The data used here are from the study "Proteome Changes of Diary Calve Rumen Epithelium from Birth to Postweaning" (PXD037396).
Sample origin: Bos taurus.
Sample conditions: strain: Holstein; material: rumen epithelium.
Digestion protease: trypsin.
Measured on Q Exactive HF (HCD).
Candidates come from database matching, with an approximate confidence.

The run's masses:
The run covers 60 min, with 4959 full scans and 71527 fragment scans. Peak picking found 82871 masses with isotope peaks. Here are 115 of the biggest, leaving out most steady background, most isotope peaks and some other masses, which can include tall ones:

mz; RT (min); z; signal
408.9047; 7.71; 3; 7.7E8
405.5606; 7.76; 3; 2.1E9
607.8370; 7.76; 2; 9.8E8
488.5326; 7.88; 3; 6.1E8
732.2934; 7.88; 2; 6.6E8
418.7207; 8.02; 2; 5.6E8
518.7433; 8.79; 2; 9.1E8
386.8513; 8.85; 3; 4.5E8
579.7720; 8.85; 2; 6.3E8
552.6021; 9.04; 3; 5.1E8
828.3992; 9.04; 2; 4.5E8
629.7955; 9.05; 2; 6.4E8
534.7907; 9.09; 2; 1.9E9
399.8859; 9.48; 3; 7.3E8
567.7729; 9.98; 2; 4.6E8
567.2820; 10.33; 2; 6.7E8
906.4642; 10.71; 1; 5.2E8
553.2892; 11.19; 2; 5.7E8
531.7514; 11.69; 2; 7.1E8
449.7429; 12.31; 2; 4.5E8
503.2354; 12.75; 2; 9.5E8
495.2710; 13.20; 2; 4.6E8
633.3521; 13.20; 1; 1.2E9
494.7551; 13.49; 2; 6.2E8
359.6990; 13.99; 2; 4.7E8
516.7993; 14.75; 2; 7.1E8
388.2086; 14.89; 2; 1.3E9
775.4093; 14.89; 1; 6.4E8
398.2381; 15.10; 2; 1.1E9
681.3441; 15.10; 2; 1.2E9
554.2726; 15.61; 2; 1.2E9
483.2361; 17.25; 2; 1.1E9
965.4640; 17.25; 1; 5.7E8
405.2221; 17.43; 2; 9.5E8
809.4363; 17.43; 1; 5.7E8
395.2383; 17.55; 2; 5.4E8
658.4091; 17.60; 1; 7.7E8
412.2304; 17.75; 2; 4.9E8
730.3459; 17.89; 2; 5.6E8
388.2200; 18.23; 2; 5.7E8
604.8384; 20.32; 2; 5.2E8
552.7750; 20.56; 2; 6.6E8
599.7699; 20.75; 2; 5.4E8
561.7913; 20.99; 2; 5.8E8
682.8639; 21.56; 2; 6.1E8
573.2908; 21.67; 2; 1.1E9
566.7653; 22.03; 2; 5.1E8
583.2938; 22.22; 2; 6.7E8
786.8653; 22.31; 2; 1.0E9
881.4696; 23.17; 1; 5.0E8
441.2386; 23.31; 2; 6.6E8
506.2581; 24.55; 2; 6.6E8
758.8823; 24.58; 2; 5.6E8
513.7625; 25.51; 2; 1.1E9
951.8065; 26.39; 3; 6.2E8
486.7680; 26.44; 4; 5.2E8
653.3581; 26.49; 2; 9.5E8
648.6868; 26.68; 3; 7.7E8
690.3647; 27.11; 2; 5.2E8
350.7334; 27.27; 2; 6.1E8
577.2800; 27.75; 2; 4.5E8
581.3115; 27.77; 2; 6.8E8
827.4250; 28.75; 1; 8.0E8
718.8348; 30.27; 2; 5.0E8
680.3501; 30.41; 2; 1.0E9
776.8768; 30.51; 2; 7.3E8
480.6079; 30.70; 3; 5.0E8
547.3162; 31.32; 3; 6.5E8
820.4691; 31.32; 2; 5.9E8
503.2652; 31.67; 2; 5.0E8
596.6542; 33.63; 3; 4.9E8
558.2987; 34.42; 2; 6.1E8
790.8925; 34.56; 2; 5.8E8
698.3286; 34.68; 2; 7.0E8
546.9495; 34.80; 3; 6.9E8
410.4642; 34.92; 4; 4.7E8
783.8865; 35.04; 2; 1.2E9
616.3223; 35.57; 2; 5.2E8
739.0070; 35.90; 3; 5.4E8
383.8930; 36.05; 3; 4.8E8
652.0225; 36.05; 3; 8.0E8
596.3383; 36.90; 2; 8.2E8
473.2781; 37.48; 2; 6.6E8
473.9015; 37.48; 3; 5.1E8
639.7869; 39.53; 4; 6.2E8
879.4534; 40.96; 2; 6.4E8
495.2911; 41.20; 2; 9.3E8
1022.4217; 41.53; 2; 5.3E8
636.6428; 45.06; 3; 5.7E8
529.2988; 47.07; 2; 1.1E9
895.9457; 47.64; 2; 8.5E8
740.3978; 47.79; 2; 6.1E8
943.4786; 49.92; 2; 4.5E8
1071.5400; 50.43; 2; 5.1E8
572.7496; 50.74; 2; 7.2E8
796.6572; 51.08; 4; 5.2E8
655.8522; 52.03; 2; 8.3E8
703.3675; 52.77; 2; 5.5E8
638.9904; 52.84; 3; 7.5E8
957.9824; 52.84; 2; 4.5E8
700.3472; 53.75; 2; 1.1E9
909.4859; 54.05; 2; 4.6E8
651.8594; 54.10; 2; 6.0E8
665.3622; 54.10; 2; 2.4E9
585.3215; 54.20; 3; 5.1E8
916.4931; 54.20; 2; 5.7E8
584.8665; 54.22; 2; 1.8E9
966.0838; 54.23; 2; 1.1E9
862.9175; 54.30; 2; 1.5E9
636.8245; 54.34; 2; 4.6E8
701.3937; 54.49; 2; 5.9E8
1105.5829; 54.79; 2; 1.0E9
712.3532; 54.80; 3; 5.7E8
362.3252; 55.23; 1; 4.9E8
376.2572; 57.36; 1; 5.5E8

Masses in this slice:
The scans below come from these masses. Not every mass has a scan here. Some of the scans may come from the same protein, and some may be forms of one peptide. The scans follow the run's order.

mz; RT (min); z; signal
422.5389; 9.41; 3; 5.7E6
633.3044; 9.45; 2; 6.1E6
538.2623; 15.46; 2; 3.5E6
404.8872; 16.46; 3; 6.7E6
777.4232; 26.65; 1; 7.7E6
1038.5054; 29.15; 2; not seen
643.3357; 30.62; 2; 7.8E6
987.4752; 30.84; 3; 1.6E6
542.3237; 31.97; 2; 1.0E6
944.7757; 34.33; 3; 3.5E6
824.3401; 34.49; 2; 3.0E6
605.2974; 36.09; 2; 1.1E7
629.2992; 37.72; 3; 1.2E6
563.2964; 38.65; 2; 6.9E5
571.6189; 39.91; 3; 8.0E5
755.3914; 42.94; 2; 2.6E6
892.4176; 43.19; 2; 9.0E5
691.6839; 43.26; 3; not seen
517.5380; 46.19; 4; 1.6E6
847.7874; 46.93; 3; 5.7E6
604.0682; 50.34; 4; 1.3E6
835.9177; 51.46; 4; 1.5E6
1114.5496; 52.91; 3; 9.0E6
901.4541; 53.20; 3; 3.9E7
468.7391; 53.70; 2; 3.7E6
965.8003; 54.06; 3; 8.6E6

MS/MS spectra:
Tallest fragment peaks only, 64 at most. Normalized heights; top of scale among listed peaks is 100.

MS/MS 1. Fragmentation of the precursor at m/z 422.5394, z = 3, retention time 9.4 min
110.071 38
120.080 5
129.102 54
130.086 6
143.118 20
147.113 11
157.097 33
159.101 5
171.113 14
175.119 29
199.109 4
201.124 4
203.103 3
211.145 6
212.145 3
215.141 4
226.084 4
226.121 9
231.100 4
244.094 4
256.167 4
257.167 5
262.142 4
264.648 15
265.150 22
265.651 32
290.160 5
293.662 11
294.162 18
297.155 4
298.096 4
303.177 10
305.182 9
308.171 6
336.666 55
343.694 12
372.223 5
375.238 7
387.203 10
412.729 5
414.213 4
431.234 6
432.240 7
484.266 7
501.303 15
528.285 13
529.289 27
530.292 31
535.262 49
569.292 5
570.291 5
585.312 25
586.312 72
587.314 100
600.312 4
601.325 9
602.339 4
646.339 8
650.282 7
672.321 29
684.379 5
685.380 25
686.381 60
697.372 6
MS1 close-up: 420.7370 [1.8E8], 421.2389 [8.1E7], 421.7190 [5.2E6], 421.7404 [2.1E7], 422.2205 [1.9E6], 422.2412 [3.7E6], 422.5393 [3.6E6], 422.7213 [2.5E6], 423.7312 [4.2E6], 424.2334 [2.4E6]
Ion assignments: 129.102 (y1-H2O); 130.086 (y1-NH3); 147.113 (y1); 262.142 (y2); 265.150 (b5++); 414.213 (b8-NH3++); 501.303 (a5); 529.289 (b5); 535.262 (y4); 650.282 (y5)
What it could be:
#1 LKTEGSDLC[+57.0215]DK, probability 90%
Source protein: Dolichyl-diphosphooligosaccharide--protein glycosyltransferase subunit 1 (RPN1, A0AAA9TFB6)

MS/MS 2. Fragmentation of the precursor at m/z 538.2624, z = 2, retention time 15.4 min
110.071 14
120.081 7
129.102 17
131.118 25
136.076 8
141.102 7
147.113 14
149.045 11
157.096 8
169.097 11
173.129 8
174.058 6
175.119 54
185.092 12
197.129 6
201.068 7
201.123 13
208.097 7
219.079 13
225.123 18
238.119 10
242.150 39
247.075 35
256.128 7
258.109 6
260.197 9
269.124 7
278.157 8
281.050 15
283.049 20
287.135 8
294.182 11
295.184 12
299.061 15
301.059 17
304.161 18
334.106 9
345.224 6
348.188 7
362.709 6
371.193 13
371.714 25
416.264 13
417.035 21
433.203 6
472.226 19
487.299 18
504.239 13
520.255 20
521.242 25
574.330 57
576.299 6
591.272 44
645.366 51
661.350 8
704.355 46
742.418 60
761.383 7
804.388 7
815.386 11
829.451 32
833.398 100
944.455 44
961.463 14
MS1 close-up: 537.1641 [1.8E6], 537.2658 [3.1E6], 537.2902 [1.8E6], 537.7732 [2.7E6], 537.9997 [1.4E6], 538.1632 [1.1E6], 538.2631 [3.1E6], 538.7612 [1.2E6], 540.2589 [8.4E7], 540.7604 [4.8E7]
Ion assignments: 175.119 (y1); 219.079 (a2); 238.119 (int(SPA-H2O)); 242.150 (int(AAV)); 247.075 (b2); 256.128 (int(SPA)); 334.106 (b3); 345.224 (y3); 362.709 (y8-H2O++); 371.714 (y8++); 416.264 (y4); 487.299 (y5); 574.330 (y6); 645.366 (y7); 742.418 (y8); 829.451 (y9)
What it could be:
#1 MDSPASAAAVR, probability 99%
Source protein: Aldo-keto reductase family 7 member A2 (AKR7A2, A0AAA9S338)

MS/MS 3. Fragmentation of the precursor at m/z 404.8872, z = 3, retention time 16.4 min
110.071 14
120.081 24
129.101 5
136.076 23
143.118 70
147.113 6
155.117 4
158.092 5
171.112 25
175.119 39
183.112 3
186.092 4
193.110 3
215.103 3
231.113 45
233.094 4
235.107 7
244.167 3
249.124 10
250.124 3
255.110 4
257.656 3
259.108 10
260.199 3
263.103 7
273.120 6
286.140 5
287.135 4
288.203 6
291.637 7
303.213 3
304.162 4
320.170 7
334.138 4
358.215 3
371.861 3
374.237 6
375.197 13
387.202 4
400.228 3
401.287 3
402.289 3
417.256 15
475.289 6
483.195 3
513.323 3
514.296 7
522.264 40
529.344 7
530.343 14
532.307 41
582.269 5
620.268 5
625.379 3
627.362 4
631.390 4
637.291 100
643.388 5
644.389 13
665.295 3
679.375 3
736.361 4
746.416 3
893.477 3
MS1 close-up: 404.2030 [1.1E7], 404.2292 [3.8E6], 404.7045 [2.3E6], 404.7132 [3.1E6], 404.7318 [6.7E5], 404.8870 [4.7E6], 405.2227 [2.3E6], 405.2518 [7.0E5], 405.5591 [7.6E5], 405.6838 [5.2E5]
Ion assignments: 110.071 (H immonium); 120.081 (F immonium); 155.117 (a2); 158.092 (y1-NH3); 175.119 (y1); 183.112 (b2); 291.637 (b5++); 303.213 (y2); 320.170 (b3); 400.228 (y3-NH3); 417.256 (y3); 513.323 (y4-NH3); 530.343 (y4); 582.269 (b5); 631.390 (y5); 665.295 (b6-H2O); 746.416 (y6); 893.477 (y7)
What it could be:
#1 [+26.0157]-VGHFDTLNKR, probability 80%
Source protein: Protein S100-A12 (S100A12, P79105), if the peptide is right

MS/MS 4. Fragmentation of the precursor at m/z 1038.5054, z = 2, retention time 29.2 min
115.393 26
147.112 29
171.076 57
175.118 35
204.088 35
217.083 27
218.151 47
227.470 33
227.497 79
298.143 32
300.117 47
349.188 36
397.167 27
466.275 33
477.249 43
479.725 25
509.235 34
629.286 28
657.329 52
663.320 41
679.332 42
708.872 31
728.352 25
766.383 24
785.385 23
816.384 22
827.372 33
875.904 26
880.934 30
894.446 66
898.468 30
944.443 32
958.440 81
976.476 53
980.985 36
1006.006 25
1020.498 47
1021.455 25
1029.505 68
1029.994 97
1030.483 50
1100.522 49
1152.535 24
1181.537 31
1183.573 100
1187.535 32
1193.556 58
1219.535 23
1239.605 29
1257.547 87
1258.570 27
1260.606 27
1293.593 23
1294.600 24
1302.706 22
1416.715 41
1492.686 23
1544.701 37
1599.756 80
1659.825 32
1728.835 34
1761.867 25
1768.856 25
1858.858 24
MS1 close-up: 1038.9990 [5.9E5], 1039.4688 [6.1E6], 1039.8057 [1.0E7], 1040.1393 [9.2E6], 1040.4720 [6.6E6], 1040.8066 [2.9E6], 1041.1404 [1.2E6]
Ion assignments: 147.112 (y1); 217.083 (b2); 218.151 (y2); 298.143 (b3-H2O); 349.188 (y3); 477.249 (y4); 708.872 (y13++); 766.383 (y14++); 880.934 (y16++); 944.443 (b9); 976.476 (y9); 980.985 (y18++); 1029.505 (precursor-H2O++); 1029.994 (precursor-NH3++); 1100.522 (b10); 1302.706 (y12); 1416.715 (y13); 1599.756 (b15); 1659.825 (y15); 1858.858 (b17)
What it could be:
#1 DTVTQDNGIRPSSLDQMAK, probability 99%
Source protein: Trifunctional enzyme subunit beta, mitochondrial (HADHB, O46629)

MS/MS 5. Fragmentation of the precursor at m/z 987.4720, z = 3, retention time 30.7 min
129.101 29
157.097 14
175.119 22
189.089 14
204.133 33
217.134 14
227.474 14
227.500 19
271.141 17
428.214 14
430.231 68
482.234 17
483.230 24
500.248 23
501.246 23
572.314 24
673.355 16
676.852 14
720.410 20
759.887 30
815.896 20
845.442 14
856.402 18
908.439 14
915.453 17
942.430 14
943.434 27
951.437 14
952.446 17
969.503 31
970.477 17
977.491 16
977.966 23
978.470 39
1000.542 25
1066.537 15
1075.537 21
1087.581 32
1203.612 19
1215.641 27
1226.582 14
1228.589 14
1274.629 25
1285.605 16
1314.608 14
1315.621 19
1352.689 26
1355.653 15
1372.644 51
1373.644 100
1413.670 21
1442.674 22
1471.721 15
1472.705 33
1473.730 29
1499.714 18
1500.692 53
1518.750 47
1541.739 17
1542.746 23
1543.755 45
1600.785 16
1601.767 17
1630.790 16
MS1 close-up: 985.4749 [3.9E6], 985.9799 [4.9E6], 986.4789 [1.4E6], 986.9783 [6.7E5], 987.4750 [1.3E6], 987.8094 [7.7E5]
Ion assignments: 129.101 (y1-H2O); 189.089 (a2); 572.314 (y5); 759.887 (y14++); 845.442 (y8); 856.402 (b8); 915.453 (y25+++); 943.434 (b9); 1075.537 (y10); 1274.629 (y12); 1314.608 (b12); 1315.621 (y24-NH3++); 1442.674 (b13); 1518.750 (y14)
What it could be:
#1 SEPVKEEGSELEQPFAQETSSVGPDRK, probability 90%
Source protein: Scaffold attachment factor B (SAFB, A0AAF6DM79)

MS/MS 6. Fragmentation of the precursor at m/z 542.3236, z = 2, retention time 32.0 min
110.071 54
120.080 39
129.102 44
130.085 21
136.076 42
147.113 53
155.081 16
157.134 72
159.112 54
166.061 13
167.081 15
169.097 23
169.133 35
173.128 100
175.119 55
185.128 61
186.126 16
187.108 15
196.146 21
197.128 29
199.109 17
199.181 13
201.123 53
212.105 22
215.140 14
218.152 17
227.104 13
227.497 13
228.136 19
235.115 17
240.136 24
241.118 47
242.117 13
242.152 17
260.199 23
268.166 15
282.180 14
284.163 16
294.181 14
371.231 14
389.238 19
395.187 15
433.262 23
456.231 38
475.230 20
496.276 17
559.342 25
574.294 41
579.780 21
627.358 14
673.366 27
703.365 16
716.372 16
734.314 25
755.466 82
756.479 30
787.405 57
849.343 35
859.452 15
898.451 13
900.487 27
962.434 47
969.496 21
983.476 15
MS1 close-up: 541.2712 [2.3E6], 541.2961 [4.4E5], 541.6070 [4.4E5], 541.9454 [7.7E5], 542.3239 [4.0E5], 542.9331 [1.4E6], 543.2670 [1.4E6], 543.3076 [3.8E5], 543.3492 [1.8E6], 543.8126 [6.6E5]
Ion assignments: 129.102 (y1-H2O); 130.085 (y1-NH3); 147.113 (y1); 173.128 (a2); 201.123 (b2); 260.199 (y2); 268.166 (int(PVA)); 371.231 (y3-H2O); 389.238 (y3); 433.262 (y8-H2O++); 496.276 (int(PVAVE)); 559.342 (y5); 755.466 (y7)
What it could be:
#1 SLQPVAVELK, probability 99%
Source protein: Phosphoglycerate kinase 1 (PGK1, Q3T0P6)

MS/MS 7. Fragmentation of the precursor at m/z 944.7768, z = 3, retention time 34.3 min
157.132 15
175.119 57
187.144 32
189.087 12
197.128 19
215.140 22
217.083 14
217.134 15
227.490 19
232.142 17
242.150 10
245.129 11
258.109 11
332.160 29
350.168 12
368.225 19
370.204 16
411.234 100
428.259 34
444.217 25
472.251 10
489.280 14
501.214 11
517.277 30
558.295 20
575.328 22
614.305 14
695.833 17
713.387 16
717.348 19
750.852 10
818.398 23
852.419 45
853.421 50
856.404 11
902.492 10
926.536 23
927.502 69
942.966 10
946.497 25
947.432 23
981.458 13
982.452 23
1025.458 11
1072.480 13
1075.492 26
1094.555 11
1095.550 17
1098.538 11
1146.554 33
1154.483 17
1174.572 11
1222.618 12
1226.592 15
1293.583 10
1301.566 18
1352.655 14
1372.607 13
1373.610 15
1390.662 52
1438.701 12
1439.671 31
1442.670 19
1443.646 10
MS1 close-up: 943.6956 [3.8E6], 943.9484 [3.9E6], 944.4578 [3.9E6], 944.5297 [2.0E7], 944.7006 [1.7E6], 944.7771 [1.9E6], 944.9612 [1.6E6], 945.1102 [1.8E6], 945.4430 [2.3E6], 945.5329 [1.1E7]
Compared with scan 5, the neutral mass is about 128.09 Da lighter. The peaks in common include scan 5's b8 and b13. Moved by the same mass: that scan's y5 to 444.217 (y4 here), y8 to 717.348 (y7 here), y10 to 947.432 (y9 here), y12 to 1146.554 (y11 here), y14 to 1390.662 (y13 here).
Ion assignments: 175.119 (y1); 189.087 (a2); 217.083 (b2); 444.217 (y4); 695.833 (y13++); 717.348 (y7); 750.852 (y14-H2O++); 818.398 (y8); 856.404 (b8); 947.432 (y9); 1072.480 (b10); 1075.492 (y10); 1146.554 (y11); 1293.583 (y12); 1373.610 (y13-NH3); 1390.662 (y13); 1442.670 (b13)
What it could be:
#1 SEPVKEEGSELEQPFAQETSSVGPDR, probability 90%
Source protein: Scaffold attachment factor B (SAFB, A0AAF6DM79)

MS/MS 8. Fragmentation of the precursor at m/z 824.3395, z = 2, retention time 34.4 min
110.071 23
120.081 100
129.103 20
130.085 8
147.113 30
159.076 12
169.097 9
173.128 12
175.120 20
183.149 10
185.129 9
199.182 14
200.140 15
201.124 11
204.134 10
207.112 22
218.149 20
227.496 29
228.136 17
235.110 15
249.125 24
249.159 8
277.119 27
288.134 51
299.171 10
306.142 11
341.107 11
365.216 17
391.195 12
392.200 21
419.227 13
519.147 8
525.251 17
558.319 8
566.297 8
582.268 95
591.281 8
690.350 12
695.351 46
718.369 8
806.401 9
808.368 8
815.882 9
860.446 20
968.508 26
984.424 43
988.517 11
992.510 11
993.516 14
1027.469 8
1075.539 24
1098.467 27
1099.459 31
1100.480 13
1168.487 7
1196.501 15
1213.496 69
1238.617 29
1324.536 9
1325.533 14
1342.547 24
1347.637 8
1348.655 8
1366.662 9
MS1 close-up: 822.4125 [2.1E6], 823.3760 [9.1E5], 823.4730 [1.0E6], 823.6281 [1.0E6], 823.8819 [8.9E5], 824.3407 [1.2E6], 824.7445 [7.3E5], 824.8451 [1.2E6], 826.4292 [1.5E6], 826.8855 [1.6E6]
Ion assignments: 120.081 (F immonium); 129.103 (y1-H2O); 130.085 (y1-NH3); 147.113 (y1); 159.076 (b2); 200.140 (y2-H2O); 201.124 (y2-NH3); 218.149 (y2); 249.125 (int(FE-CO)); 277.119 (int(FE)); 288.134 (b3-H2O); 306.142 (b3); 365.216 (y3); 519.147 (int(EN[+0.9840]NC[+57.0215])); 525.251 (y4); 582.268 (y5); 695.351 (y6); 984.424 (y8); 1098.467 (y9); 1213.496 (y10); 1324.536 (y11-H2O); 1325.533 (y11-H2O isotope); 1342.547 (y11)
What it could be:
#1 ASFEN[+0.9840]NC[+57.0215]EIGC[+57.0215]FAK, probability 55%
#2 ASFENN[+0.9840]C[+57.0215]EIGC[+57.0215]FAK, probability 40%
Source protein: Eukaryotic translation initiation factor 6 (EIF6, Q9TU47)

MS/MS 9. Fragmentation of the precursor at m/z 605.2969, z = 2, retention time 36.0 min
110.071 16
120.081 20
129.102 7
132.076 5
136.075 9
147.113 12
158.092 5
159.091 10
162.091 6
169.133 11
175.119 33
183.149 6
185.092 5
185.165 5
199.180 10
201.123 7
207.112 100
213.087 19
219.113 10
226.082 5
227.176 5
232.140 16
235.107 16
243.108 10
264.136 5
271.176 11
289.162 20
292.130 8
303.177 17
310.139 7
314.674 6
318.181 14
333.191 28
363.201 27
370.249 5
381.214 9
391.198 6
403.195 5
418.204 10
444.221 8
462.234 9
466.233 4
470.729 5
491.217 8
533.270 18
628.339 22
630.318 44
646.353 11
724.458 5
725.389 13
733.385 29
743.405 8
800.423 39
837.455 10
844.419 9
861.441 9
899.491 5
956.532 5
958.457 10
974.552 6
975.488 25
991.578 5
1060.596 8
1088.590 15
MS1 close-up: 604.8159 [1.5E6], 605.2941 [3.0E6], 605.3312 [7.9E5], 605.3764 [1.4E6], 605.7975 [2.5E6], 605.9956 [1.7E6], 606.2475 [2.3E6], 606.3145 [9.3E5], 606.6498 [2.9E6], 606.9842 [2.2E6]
Ion assignments: 120.081 (F immonium); 129.102 (y1-H2O); 147.113 (y1); 159.091 (W immonium); 207.112 (a2); 235.107 (b2); 314.674 (y5-H2O++); 333.191 (y2); 444.221 (y3-H2O); 462.234 (y3); 533.270 (y4); 628.339 (y5-H2O); 646.353 (y5); 733.385 (y6); 844.419 (y7-NH3); 861.441 (y7); 958.457 (y8-NH3); 975.488 (y8)
What it could be:
#1 SFNQSLAEWK, probability 99%
Source protein: Sodium/potassium-transporting ATPase subunit beta-3 (ATP1B3, Q3T0C6)

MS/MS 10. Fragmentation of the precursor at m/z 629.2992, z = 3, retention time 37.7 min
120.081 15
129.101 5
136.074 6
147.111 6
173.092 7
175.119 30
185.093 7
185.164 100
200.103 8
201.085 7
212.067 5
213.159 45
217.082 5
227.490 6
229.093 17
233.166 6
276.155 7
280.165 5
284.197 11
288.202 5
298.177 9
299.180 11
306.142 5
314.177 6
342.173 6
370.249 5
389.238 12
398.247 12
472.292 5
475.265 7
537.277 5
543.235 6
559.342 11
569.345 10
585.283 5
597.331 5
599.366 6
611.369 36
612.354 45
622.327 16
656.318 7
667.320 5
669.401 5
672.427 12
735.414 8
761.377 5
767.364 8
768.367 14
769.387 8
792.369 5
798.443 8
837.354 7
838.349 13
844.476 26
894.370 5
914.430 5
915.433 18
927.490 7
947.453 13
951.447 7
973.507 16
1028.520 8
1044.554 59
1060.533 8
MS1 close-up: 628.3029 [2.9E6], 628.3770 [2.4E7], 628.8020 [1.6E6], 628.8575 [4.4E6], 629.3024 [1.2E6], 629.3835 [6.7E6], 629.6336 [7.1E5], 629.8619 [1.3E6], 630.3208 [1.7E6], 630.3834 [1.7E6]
Ion assignments: 120.081 (F immonium); 173.092 (a2); 175.119 (y1); 201.085 (b2); 475.265 (y4); 622.327 (y5); 667.320 (y11-NH3++); 735.414 (y6); 894.370 (b8)
What it could be:
#1 AEHPTWGDEQLFQTAR, probability 90%
Source protein: Prostaglandin G/H synthase 1 (PTGS1, O62664)
Apparently also in the isolation window: VIAEGDLGIIEK, 2+, precursor 628.86. Ions: 147.111 (y1); 213.159 (b2); 276.155 (y2); 284.197 (b3); 389.238 (y3); 559.342 (y5); 585.283 (b6); 672.427 (y6); 844.476 (y8); 1044.554 (y10)

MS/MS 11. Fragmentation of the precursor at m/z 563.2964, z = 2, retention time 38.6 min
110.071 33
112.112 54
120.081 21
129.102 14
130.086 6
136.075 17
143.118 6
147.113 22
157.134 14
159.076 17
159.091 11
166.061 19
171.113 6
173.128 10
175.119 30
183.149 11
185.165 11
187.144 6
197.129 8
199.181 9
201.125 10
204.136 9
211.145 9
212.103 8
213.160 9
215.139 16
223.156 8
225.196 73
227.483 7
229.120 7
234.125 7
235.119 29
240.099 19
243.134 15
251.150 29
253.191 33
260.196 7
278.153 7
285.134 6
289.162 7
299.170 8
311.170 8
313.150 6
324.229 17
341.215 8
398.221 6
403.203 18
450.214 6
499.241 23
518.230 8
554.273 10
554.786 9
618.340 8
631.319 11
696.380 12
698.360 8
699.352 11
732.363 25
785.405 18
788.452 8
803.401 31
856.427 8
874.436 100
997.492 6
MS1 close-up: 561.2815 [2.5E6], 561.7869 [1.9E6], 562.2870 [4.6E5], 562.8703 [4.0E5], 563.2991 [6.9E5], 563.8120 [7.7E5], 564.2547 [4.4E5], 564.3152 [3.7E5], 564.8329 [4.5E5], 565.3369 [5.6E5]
Ion assignments: 129.102 (y1-H2O); 130.086 (y1-NH3); 136.075 (Y immonium); 147.113 (y1); 159.076 (b2); 212.103 (b3-H2O); 278.153 (y2); 313.150 (b4-H2O); 398.221 (y7++); 554.786 (precursor-NH3++); 696.380 (y6)
What it could be:
#1 SAATVIAYAMK, probability 90%
Source protein: protein-serine/threonine phosphatase (SSH3, A6QLP9)

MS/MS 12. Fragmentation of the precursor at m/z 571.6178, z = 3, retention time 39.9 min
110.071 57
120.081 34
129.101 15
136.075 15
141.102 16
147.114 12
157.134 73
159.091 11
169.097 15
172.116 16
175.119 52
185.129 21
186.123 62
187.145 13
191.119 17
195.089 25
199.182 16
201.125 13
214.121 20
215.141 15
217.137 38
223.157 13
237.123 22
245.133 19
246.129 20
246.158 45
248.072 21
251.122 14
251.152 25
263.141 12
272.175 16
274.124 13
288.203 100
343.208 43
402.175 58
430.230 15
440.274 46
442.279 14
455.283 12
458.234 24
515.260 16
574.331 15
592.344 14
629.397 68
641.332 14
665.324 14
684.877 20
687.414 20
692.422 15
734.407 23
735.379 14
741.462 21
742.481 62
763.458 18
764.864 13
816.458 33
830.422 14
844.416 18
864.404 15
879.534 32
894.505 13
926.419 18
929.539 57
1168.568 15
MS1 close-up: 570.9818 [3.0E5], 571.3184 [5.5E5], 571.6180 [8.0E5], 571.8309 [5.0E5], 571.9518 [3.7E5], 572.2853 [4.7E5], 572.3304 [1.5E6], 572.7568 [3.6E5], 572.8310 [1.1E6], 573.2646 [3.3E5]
Ion assignments: 110.071 (H immonium); 157.134 (a2); 175.119 (y1); 185.129 (b2); 246.158 (y2); 343.208 (y3); 442.279 (y4); 641.332 (y11++); 692.422 (y6); 763.458 (y7); 764.864 (y13++); 894.505 (y8); 1168.568 (y10)
What it could be:
#1 AISC[+57.0215]LNC[+57.0215]MAHLVPAR, probability 99%
Source protein: Wolframin (WFS1, G3N348)

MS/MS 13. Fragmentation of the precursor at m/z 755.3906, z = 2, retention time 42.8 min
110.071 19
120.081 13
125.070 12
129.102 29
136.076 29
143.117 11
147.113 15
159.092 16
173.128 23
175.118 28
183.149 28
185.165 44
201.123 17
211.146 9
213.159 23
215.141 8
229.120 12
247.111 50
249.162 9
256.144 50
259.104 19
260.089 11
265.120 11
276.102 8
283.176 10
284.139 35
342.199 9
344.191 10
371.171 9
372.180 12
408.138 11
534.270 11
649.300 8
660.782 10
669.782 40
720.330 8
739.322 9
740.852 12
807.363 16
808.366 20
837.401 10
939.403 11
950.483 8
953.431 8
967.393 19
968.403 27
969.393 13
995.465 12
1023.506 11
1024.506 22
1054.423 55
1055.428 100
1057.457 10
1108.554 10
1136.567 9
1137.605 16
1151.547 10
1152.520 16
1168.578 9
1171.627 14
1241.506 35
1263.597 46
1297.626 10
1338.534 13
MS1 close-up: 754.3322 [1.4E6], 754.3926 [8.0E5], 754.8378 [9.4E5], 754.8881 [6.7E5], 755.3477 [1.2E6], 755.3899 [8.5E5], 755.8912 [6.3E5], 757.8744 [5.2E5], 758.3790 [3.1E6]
Ion assignments: 110.071 (H immonium); 185.165 (a2); 213.159 (b2); 229.120 (y2-NH3); 342.199 (b3); 1023.506 (b9); 1151.547 (b10); 1168.578 (y10); 1297.626 (y11)
What it could be:
#1 LVEALC[+57.0215]AEHQINL, probability 35%
Source protein: Small ribosomal subunit protein eS12 (RPS12, Q76I81), if the peptide is right

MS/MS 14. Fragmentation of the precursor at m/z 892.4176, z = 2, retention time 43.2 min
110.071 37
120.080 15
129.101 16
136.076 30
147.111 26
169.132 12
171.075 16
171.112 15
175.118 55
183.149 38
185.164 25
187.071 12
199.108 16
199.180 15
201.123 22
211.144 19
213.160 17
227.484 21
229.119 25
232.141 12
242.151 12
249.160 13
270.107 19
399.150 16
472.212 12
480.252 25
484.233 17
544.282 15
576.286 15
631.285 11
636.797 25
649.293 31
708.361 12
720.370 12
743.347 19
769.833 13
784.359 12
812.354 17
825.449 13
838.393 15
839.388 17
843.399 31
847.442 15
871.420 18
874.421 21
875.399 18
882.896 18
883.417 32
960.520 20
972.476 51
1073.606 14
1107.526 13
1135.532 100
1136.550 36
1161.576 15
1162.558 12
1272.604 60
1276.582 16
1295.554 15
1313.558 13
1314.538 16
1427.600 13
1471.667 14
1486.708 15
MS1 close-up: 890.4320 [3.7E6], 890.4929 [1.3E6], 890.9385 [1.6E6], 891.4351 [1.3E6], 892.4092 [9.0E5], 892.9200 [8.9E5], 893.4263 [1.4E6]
Ion assignments: 110.071 (H immonium); 120.080 (F immonium); 136.076 (Y immonium); 175.118 (y1); 201.123 (int(LD-CO)); 229.119 (int(LD)); 232.141 (y2); 270.107 (b3); 399.150 (b4); 480.252 (y4); 631.285 (b6-H2O); 636.797 (y10++); 649.293 (b6); 708.361 (y6); 784.359 (a7); 812.354 (b7); 871.420 (y7); 883.417 (precursor-H2O++); 972.476 (y8); 1135.532 (y9); 1272.604 (y10)
What it could be:
#1 GPDELHYTYLDTFGR, probability 99%
Source protein: Dolichyl-diphosphooligosaccharide--protein glycosyltransferase subunit 1 (RPN1, A0AAA9TFB6)

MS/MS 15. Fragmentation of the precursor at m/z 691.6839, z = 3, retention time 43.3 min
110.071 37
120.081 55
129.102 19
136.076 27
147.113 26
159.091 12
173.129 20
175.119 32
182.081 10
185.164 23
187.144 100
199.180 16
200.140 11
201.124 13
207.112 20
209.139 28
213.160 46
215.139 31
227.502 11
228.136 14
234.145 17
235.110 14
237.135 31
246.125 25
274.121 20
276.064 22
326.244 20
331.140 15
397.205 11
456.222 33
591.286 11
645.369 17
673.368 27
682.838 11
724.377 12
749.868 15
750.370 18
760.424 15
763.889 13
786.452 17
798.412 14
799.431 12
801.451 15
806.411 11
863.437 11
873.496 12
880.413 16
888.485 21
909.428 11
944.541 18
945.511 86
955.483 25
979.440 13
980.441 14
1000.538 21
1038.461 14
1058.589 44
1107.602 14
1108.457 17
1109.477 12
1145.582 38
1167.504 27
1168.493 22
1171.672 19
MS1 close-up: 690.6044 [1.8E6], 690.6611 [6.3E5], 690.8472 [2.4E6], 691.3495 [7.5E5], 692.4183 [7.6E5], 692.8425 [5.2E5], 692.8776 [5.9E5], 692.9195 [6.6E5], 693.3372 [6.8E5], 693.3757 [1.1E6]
Ion assignments: 110.071 (H immonium); 120.081 (F immonium); 129.102 (y1-H2O); 136.076 (Y immonium); 147.113 (y1); 207.112 (a2); 234.145 (y2); 235.110 (b2); 397.205 (y3); 724.377 (y6); 749.868 (y13++); 750.370 (y13++ isotope); 806.411 (y14++); 863.437 (y15++)
What it could be:
#1 FSLNLNTN[+0.9840]HGHILVDYSK, probability 45%
#2 FSLNLN[+0.9840]TNHGHILVDYSK, probability 40%
Source protein: Glucose-6-phosphate isomerase (GPI, Q3ZBD7)

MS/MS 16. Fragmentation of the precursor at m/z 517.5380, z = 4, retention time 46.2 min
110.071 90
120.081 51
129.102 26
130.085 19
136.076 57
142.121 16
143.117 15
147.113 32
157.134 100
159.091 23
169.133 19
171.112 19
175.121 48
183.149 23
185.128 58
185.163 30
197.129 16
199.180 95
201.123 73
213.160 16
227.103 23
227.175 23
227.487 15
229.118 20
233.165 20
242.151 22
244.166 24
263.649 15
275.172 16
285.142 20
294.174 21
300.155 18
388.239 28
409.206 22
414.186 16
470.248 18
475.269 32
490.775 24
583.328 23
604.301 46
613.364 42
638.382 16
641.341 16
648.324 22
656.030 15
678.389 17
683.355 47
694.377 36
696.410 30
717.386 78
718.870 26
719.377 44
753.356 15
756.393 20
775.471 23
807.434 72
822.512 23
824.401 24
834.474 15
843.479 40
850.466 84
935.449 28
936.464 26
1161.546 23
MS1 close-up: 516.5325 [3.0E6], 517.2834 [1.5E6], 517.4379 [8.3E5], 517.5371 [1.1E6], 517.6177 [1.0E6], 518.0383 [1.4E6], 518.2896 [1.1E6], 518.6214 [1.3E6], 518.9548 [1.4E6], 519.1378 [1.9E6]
Ion assignments: 110.071 (H immonium); 120.081 (F immonium); 175.121 (y1); 470.248 (y4); 490.775 (y8++); 583.328 (y5); 696.410 (y6); 843.479 (y7)
What it could be:
#1 TTLRPSPSFVHFLLTHGR with an M+1 precursor, probability 90%
Source protein: Prostaglandin G/H synthase 1 (PTGS1, O62664)

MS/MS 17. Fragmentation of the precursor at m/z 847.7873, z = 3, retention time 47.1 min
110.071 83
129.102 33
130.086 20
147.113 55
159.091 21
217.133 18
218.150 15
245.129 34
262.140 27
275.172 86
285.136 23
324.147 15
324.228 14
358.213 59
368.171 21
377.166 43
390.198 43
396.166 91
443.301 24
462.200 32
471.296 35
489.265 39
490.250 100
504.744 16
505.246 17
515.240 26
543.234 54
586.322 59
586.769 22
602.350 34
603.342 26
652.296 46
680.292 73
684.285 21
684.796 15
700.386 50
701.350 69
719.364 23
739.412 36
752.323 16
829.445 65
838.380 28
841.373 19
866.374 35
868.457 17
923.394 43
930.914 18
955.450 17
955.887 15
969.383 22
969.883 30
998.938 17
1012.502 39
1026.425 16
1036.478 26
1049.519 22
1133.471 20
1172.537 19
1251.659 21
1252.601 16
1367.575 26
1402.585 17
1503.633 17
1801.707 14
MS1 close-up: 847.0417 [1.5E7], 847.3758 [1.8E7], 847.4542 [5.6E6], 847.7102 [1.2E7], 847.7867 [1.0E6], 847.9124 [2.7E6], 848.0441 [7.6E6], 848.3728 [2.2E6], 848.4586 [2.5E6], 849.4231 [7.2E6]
Ion assignments: nothing assigned
What it could be: no confident match

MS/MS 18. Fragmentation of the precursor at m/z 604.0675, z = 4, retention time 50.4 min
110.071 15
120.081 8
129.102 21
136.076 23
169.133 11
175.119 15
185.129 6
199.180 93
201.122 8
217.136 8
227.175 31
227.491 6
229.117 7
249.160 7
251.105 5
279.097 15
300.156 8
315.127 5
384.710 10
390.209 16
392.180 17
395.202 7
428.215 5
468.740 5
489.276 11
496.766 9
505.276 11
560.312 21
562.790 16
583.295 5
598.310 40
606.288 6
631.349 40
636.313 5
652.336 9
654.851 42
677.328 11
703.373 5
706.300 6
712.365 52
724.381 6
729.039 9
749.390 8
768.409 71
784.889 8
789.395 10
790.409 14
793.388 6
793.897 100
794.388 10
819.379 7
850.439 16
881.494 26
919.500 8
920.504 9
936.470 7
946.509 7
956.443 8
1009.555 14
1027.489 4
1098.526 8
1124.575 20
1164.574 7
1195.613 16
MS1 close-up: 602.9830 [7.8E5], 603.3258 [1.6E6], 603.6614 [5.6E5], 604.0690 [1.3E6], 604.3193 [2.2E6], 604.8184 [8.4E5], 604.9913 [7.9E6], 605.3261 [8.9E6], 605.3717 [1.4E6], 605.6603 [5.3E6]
Ion assignments: 110.071 (H immonium); 120.081 (F immonium); 136.076 (Y immonium); 175.119 (y1); 395.202 (y6++); 468.740 (y7++); 652.336 (y5); 724.381 (y12++); 789.395 (y6); 936.470 (y7); 1027.489 (y17-NH3++); 1164.574 (y9)
What it could be:
#1 TKLEDHLEGIIN[+0.9840]IFHQYSVR, probability 75%
Source protein: Protein S100-A12 (S100A12, P79105), if the peptide is right

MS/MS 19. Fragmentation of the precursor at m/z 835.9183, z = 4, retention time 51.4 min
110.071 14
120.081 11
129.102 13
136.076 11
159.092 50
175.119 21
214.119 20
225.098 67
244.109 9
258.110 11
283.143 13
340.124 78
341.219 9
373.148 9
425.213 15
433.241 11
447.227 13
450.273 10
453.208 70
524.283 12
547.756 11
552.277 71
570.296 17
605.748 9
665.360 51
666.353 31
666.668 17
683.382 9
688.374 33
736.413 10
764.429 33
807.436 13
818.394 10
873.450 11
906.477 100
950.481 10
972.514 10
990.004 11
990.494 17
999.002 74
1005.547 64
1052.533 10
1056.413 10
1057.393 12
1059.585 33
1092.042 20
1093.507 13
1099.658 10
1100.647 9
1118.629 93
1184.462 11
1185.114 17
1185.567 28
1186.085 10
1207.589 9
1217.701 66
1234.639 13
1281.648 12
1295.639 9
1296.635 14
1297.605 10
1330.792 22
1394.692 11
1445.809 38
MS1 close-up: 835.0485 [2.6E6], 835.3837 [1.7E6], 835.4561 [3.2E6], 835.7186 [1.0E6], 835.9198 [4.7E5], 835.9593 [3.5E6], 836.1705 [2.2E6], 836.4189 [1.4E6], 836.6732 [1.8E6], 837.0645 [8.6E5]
Ion assignments: 110.071 (H immonium); 120.081 (F immonium); 129.102 (y1-H2O); 136.076 (Y immonium); 159.092 (W immonium); 214.119 (b2); 373.148 (int(WGE)); 433.241 (y4); 524.283 (y13+++); 570.296 (y5); 665.360 (y6-H2O); 666.353 (y6-NH3); 683.382 (y6); 873.450 (b8); 950.481 (y17++); 972.514 (b9); 990.004 (y18-H2O++); 990.494 (y18-NH3++); 999.002 (y18++); 1092.042 (y20++); 1234.639 (y10)
What it could be:
#1 VNYQTGPIVWGEPGTNGQHAFYQLIHQGTK, probability 90%
Source protein: Glucose-6-phosphate isomerase (GPI, Q3ZBD7)

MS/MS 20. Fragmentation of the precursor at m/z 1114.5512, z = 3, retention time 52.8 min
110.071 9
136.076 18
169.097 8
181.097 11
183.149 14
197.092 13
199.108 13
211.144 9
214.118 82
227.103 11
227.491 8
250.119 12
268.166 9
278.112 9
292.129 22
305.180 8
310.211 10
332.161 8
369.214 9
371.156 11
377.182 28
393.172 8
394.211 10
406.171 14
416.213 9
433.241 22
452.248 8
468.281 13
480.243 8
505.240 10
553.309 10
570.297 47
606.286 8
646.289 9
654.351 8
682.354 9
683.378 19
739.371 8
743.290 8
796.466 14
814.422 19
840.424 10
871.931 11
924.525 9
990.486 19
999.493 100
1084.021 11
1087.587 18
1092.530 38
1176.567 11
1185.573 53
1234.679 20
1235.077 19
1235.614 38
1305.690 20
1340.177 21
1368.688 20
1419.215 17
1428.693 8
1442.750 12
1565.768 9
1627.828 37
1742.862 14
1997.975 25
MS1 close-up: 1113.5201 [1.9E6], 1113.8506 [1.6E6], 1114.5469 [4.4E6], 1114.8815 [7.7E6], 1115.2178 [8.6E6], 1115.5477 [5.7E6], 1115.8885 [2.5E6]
Compared with scan 19, this peptide measures about 0.99 Da heavier. Recurring here: scan 19's b2, y4, y5 and y6. Shifted by that mass, divided by the ion's charge: scan 19's y18++ to 999.493, y20++ to 1092.530.
Ion assignments: 110.071 (H immonium); 136.076 (Y immonium); 183.149 (int(PI-CO)); 197.092 (b2-NH3); 199.108 (int(EP-CO)); 211.144 (int(PI)); 214.118 (b2); 227.103 (int(EP)); 250.119 (int(NY-CO)); 268.166 (int(GPI)); 278.112 (int(NY)); 292.129 (int(YQ)); 305.180 (y3); 310.211 (int(PIV)); 369.214 (int(TGPI)); 371.156 (int(PGTN[+0.9840])); 377.182 (b3); 406.171 (int(NYQ)); 416.213 (y4-NH3); 433.241 (y4); 505.240 (b4); 553.309 (int(PIVWG)); 570.297 (y5); 606.286 (b5); 646.289 (b6-NH3); 682.354 (int(PIVWGE)); 683.378 (y6); 796.466 (y7); 814.422 (y14++); 871.931 (y15++); 924.525 (y8); 990.486 (y18-H2O++); 999.493 (y18++); 1084.021 (y20-NH3++); 1087.587 (y9); 1092.530 (y20++); 1176.567 (y21-H2O++); 1185.573 (y21++); 1305.690 (y11); 1340.177 (y24++); 1368.688 (y25++); 1419.215 (y26++); 1442.750 (y12); 1627.828 (y14); 1742.862 (y15); 1997.975 (y18)
What it could be:
#1 VNYQTGPIVWGEPGTN[+0.9840]GQHAFYQLIHQGTK, probability 99%
Source protein: Glucose-6-phosphate isomerase (GPI, Q3ZBD7)

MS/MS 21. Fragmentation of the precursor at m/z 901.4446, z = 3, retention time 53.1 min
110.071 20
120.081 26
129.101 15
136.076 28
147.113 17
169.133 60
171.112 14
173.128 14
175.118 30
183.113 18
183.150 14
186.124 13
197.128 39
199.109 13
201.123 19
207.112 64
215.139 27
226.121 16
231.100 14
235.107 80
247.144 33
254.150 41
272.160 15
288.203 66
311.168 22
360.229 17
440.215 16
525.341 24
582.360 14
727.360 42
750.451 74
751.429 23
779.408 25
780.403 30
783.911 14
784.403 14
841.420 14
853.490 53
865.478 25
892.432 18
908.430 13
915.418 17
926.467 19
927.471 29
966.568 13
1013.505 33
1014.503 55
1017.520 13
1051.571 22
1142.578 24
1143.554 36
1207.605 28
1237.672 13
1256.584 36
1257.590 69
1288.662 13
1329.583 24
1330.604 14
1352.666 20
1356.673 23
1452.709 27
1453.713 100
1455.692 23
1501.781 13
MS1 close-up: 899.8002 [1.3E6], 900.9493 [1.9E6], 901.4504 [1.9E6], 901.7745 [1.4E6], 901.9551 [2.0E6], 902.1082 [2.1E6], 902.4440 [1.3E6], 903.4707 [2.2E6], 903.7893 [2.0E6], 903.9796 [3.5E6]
Ion assignments: 120.081 (F immonium); 129.101 (y1-H2O); 147.113 (y1); 231.100 (b2); 525.341 (y5); 582.360 (y6); 750.451 (y8); 841.420 (y17++); 865.478 (y9); 908.430 (b8); 1051.571 (y11); 1352.666 (y14)
What it could be:
#1 TEFTQGMILPTMN[+0.9840]GESVDPAGPPALK, probability 80%
Source protein: Activator of 90 kDa heat shock protein ATPase homolog 1 (AHSA1, Q3T0G3), if the peptide is right

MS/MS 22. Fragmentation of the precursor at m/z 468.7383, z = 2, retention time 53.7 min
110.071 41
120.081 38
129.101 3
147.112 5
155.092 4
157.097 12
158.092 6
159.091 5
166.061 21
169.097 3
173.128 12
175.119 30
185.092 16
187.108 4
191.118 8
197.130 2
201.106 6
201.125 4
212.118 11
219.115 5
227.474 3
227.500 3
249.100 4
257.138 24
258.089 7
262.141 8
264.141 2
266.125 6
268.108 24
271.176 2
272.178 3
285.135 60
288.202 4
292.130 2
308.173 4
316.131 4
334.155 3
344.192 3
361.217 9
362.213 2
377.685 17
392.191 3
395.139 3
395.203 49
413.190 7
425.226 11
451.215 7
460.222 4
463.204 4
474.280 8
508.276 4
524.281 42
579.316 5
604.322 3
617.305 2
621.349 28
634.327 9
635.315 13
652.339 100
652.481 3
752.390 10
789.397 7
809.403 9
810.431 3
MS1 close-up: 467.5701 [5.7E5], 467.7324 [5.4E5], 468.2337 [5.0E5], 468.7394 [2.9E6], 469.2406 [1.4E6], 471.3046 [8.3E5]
Ion assignments: 110.071 (H immonium); 120.081 (F immonium); 158.092 (y1-NH3); 169.097 (int(SV-H2O)); 175.119 (y1); 187.108 (int(SV)); 257.138 (a2); 266.125 (int(HQ)); 285.135 (b2); 292.130 (int(QY)); 344.192 (y3-NH3); 361.217 (y3); 395.203 (y6++); 413.190 (b3); 460.222 (precursor-NH3++); 524.281 (y4); 634.327 (y5-H2O); 635.315 (y5-NH3); 652.339 (y5); 789.397 (y6)
What it could be:
#1 FHQYSVR, probability 99%
Source protein: Protein S100-A12 (S100A12, P79105) (or a close relative)

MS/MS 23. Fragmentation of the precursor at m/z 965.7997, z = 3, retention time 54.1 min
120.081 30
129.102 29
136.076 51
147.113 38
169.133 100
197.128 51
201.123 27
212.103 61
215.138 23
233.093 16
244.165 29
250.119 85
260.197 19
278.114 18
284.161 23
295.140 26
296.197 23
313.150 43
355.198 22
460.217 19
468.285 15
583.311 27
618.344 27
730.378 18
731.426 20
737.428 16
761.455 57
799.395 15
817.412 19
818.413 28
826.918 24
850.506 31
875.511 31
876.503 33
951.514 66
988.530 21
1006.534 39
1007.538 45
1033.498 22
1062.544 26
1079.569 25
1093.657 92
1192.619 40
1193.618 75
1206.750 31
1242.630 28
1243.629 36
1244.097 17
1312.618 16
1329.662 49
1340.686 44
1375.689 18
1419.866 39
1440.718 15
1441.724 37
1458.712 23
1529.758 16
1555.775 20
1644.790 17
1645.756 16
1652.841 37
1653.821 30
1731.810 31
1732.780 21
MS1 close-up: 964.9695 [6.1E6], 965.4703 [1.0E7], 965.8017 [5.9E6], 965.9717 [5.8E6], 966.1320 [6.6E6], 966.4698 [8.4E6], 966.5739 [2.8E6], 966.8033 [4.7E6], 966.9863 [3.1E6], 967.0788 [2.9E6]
Ion assignments: 120.081 (F immonium); 129.102 (y1-H2O); 136.076 (Y immonium); 147.113 (y1); 169.133 (a2); 197.128 (b2); 284.161 (b3); 355.198 (b4); 468.285 (b5); 583.311 (b6); 618.344 (y5); 730.378 (b7); 731.426 (y6); 799.395 (b8-H2O); 817.412 (b8); 951.514 (y8); 1033.498 (b10-H2O); 1062.544 (y9-NH3); 1079.569 (y9); 1242.630 (y10); 1243.629 (y10 isotope); 1329.662 (y11); 1440.718 (y12-H2O); 1458.712 (y12); 1529.758 (y13); 1644.790 (y14); 1731.810 (y15)
What it could be:
#1 PVSALDFSFSLSDAESYQGYIDDLKK, probability 99%
Source protein: Sodium/potassium-transporting ATPase subunit beta-3 (ATP1B3, Q3T0C6)

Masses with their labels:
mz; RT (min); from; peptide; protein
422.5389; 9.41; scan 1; LKTEGSDLC[+57.0215]DK; RPN1
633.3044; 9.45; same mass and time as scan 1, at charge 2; LKTEGSDLC[+57.0215]DK; RPN1
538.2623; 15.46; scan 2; MDSPASAAAVR; AKR7A2
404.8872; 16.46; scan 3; [+26.0157]-VGHFDTLNKR (uncertain); S100A12, if the peptide is right
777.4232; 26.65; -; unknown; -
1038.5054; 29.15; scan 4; DTVTQDNGIRPSSLDQMAK; HADHB
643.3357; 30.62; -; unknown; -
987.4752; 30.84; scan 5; SEPVKEEGSELEQPFAQETSSVGPDRK; SAFB
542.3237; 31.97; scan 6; SLQPVAVELK; PGK1
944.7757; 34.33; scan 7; SEPVKEEGSELEQPFAQETSSVGPDR; SAFB
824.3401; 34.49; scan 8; ASFEN[+0.9840]NC[+57.0215]EIGC[+57.0215]FAK (site uncertain); EIF6
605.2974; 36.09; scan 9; SFNQSLAEWK; ATP1B3
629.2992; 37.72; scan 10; AEHPTWGDEQLFQTAR; PTGS1
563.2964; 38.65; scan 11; SAATVIAYAMK; SSH3
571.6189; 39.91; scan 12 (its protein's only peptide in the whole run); AISC[+57.0215]LNC[+57.0215]MAHLVPAR; WFS1 (rests on one peptide)
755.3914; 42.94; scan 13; LVEALC[+57.0215]AEHQINL (only a guess); RPS12, if the peptide is right
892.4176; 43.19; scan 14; GPDELHYTYLDTFGR; RPN1
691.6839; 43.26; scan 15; FSLNLNTN[+0.9840]HGHILVDYSK (site uncertain); GPI
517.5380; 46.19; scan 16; TTLRPSPSFVHFLLTHGR with an M+1 precursor; PTGS1
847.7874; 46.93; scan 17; unknown; -
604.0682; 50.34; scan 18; TKLEDHLEGIIN[+0.9840]IFHQYSVR (uncertain); S100A12, if the peptide is right
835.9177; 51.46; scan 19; VNYQTGPIVWGEPGTNGQHAFYQLIHQGTK; GPI
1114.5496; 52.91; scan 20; VNYQTGPIVWGEPGTN[+0.9840]GQHAFYQLIHQGTK; GPI
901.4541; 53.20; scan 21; TEFTQGMILPTMN[+0.9840]GESVDPAGPPALK (uncertain); AHSA1, if the peptide is right
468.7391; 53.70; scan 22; FHQYSVR; S100A12 (or a close relative)
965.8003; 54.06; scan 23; PVSALDFSFSLSDAESYQGYIDDLKK; ATP1B3

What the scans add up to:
- Scans 1 and 14: 2 peptides of Dolichyl-diphosphooligosaccharide--protein glycosyltransferase subunit 1 (RPN1, A0AAA9TFB6). These scans cover residues 487-501 and 632-642 of its 702 residues.
- Scans 5 and 7: 2 peptides of Scaffold attachment factor B (SAFB, A0AAF6DM79). These scans cover residues 285-311 of its 961 residues.
- Scans 9 and 23: 2 peptides of Sodium/potassium-transporting ATPase subunit beta-3 (ATP1B3, Q3T0C6). These scans cover residues 8-17 and 87-112 of its 279 residues.
- Scans 10 and 16: 2 peptides of Prostaglandin G/H synthase 1 (PTGS1, O62664). These scans cover residues 80-97 and 318-333 of its 600 residues.
- Scans 15, 19 and 20: 2 peptides of Glucose-6-phosphate isomerase (GPI, Q3ZBD7). These scans cover residues 40-57 and 371-400 of its 557 residues.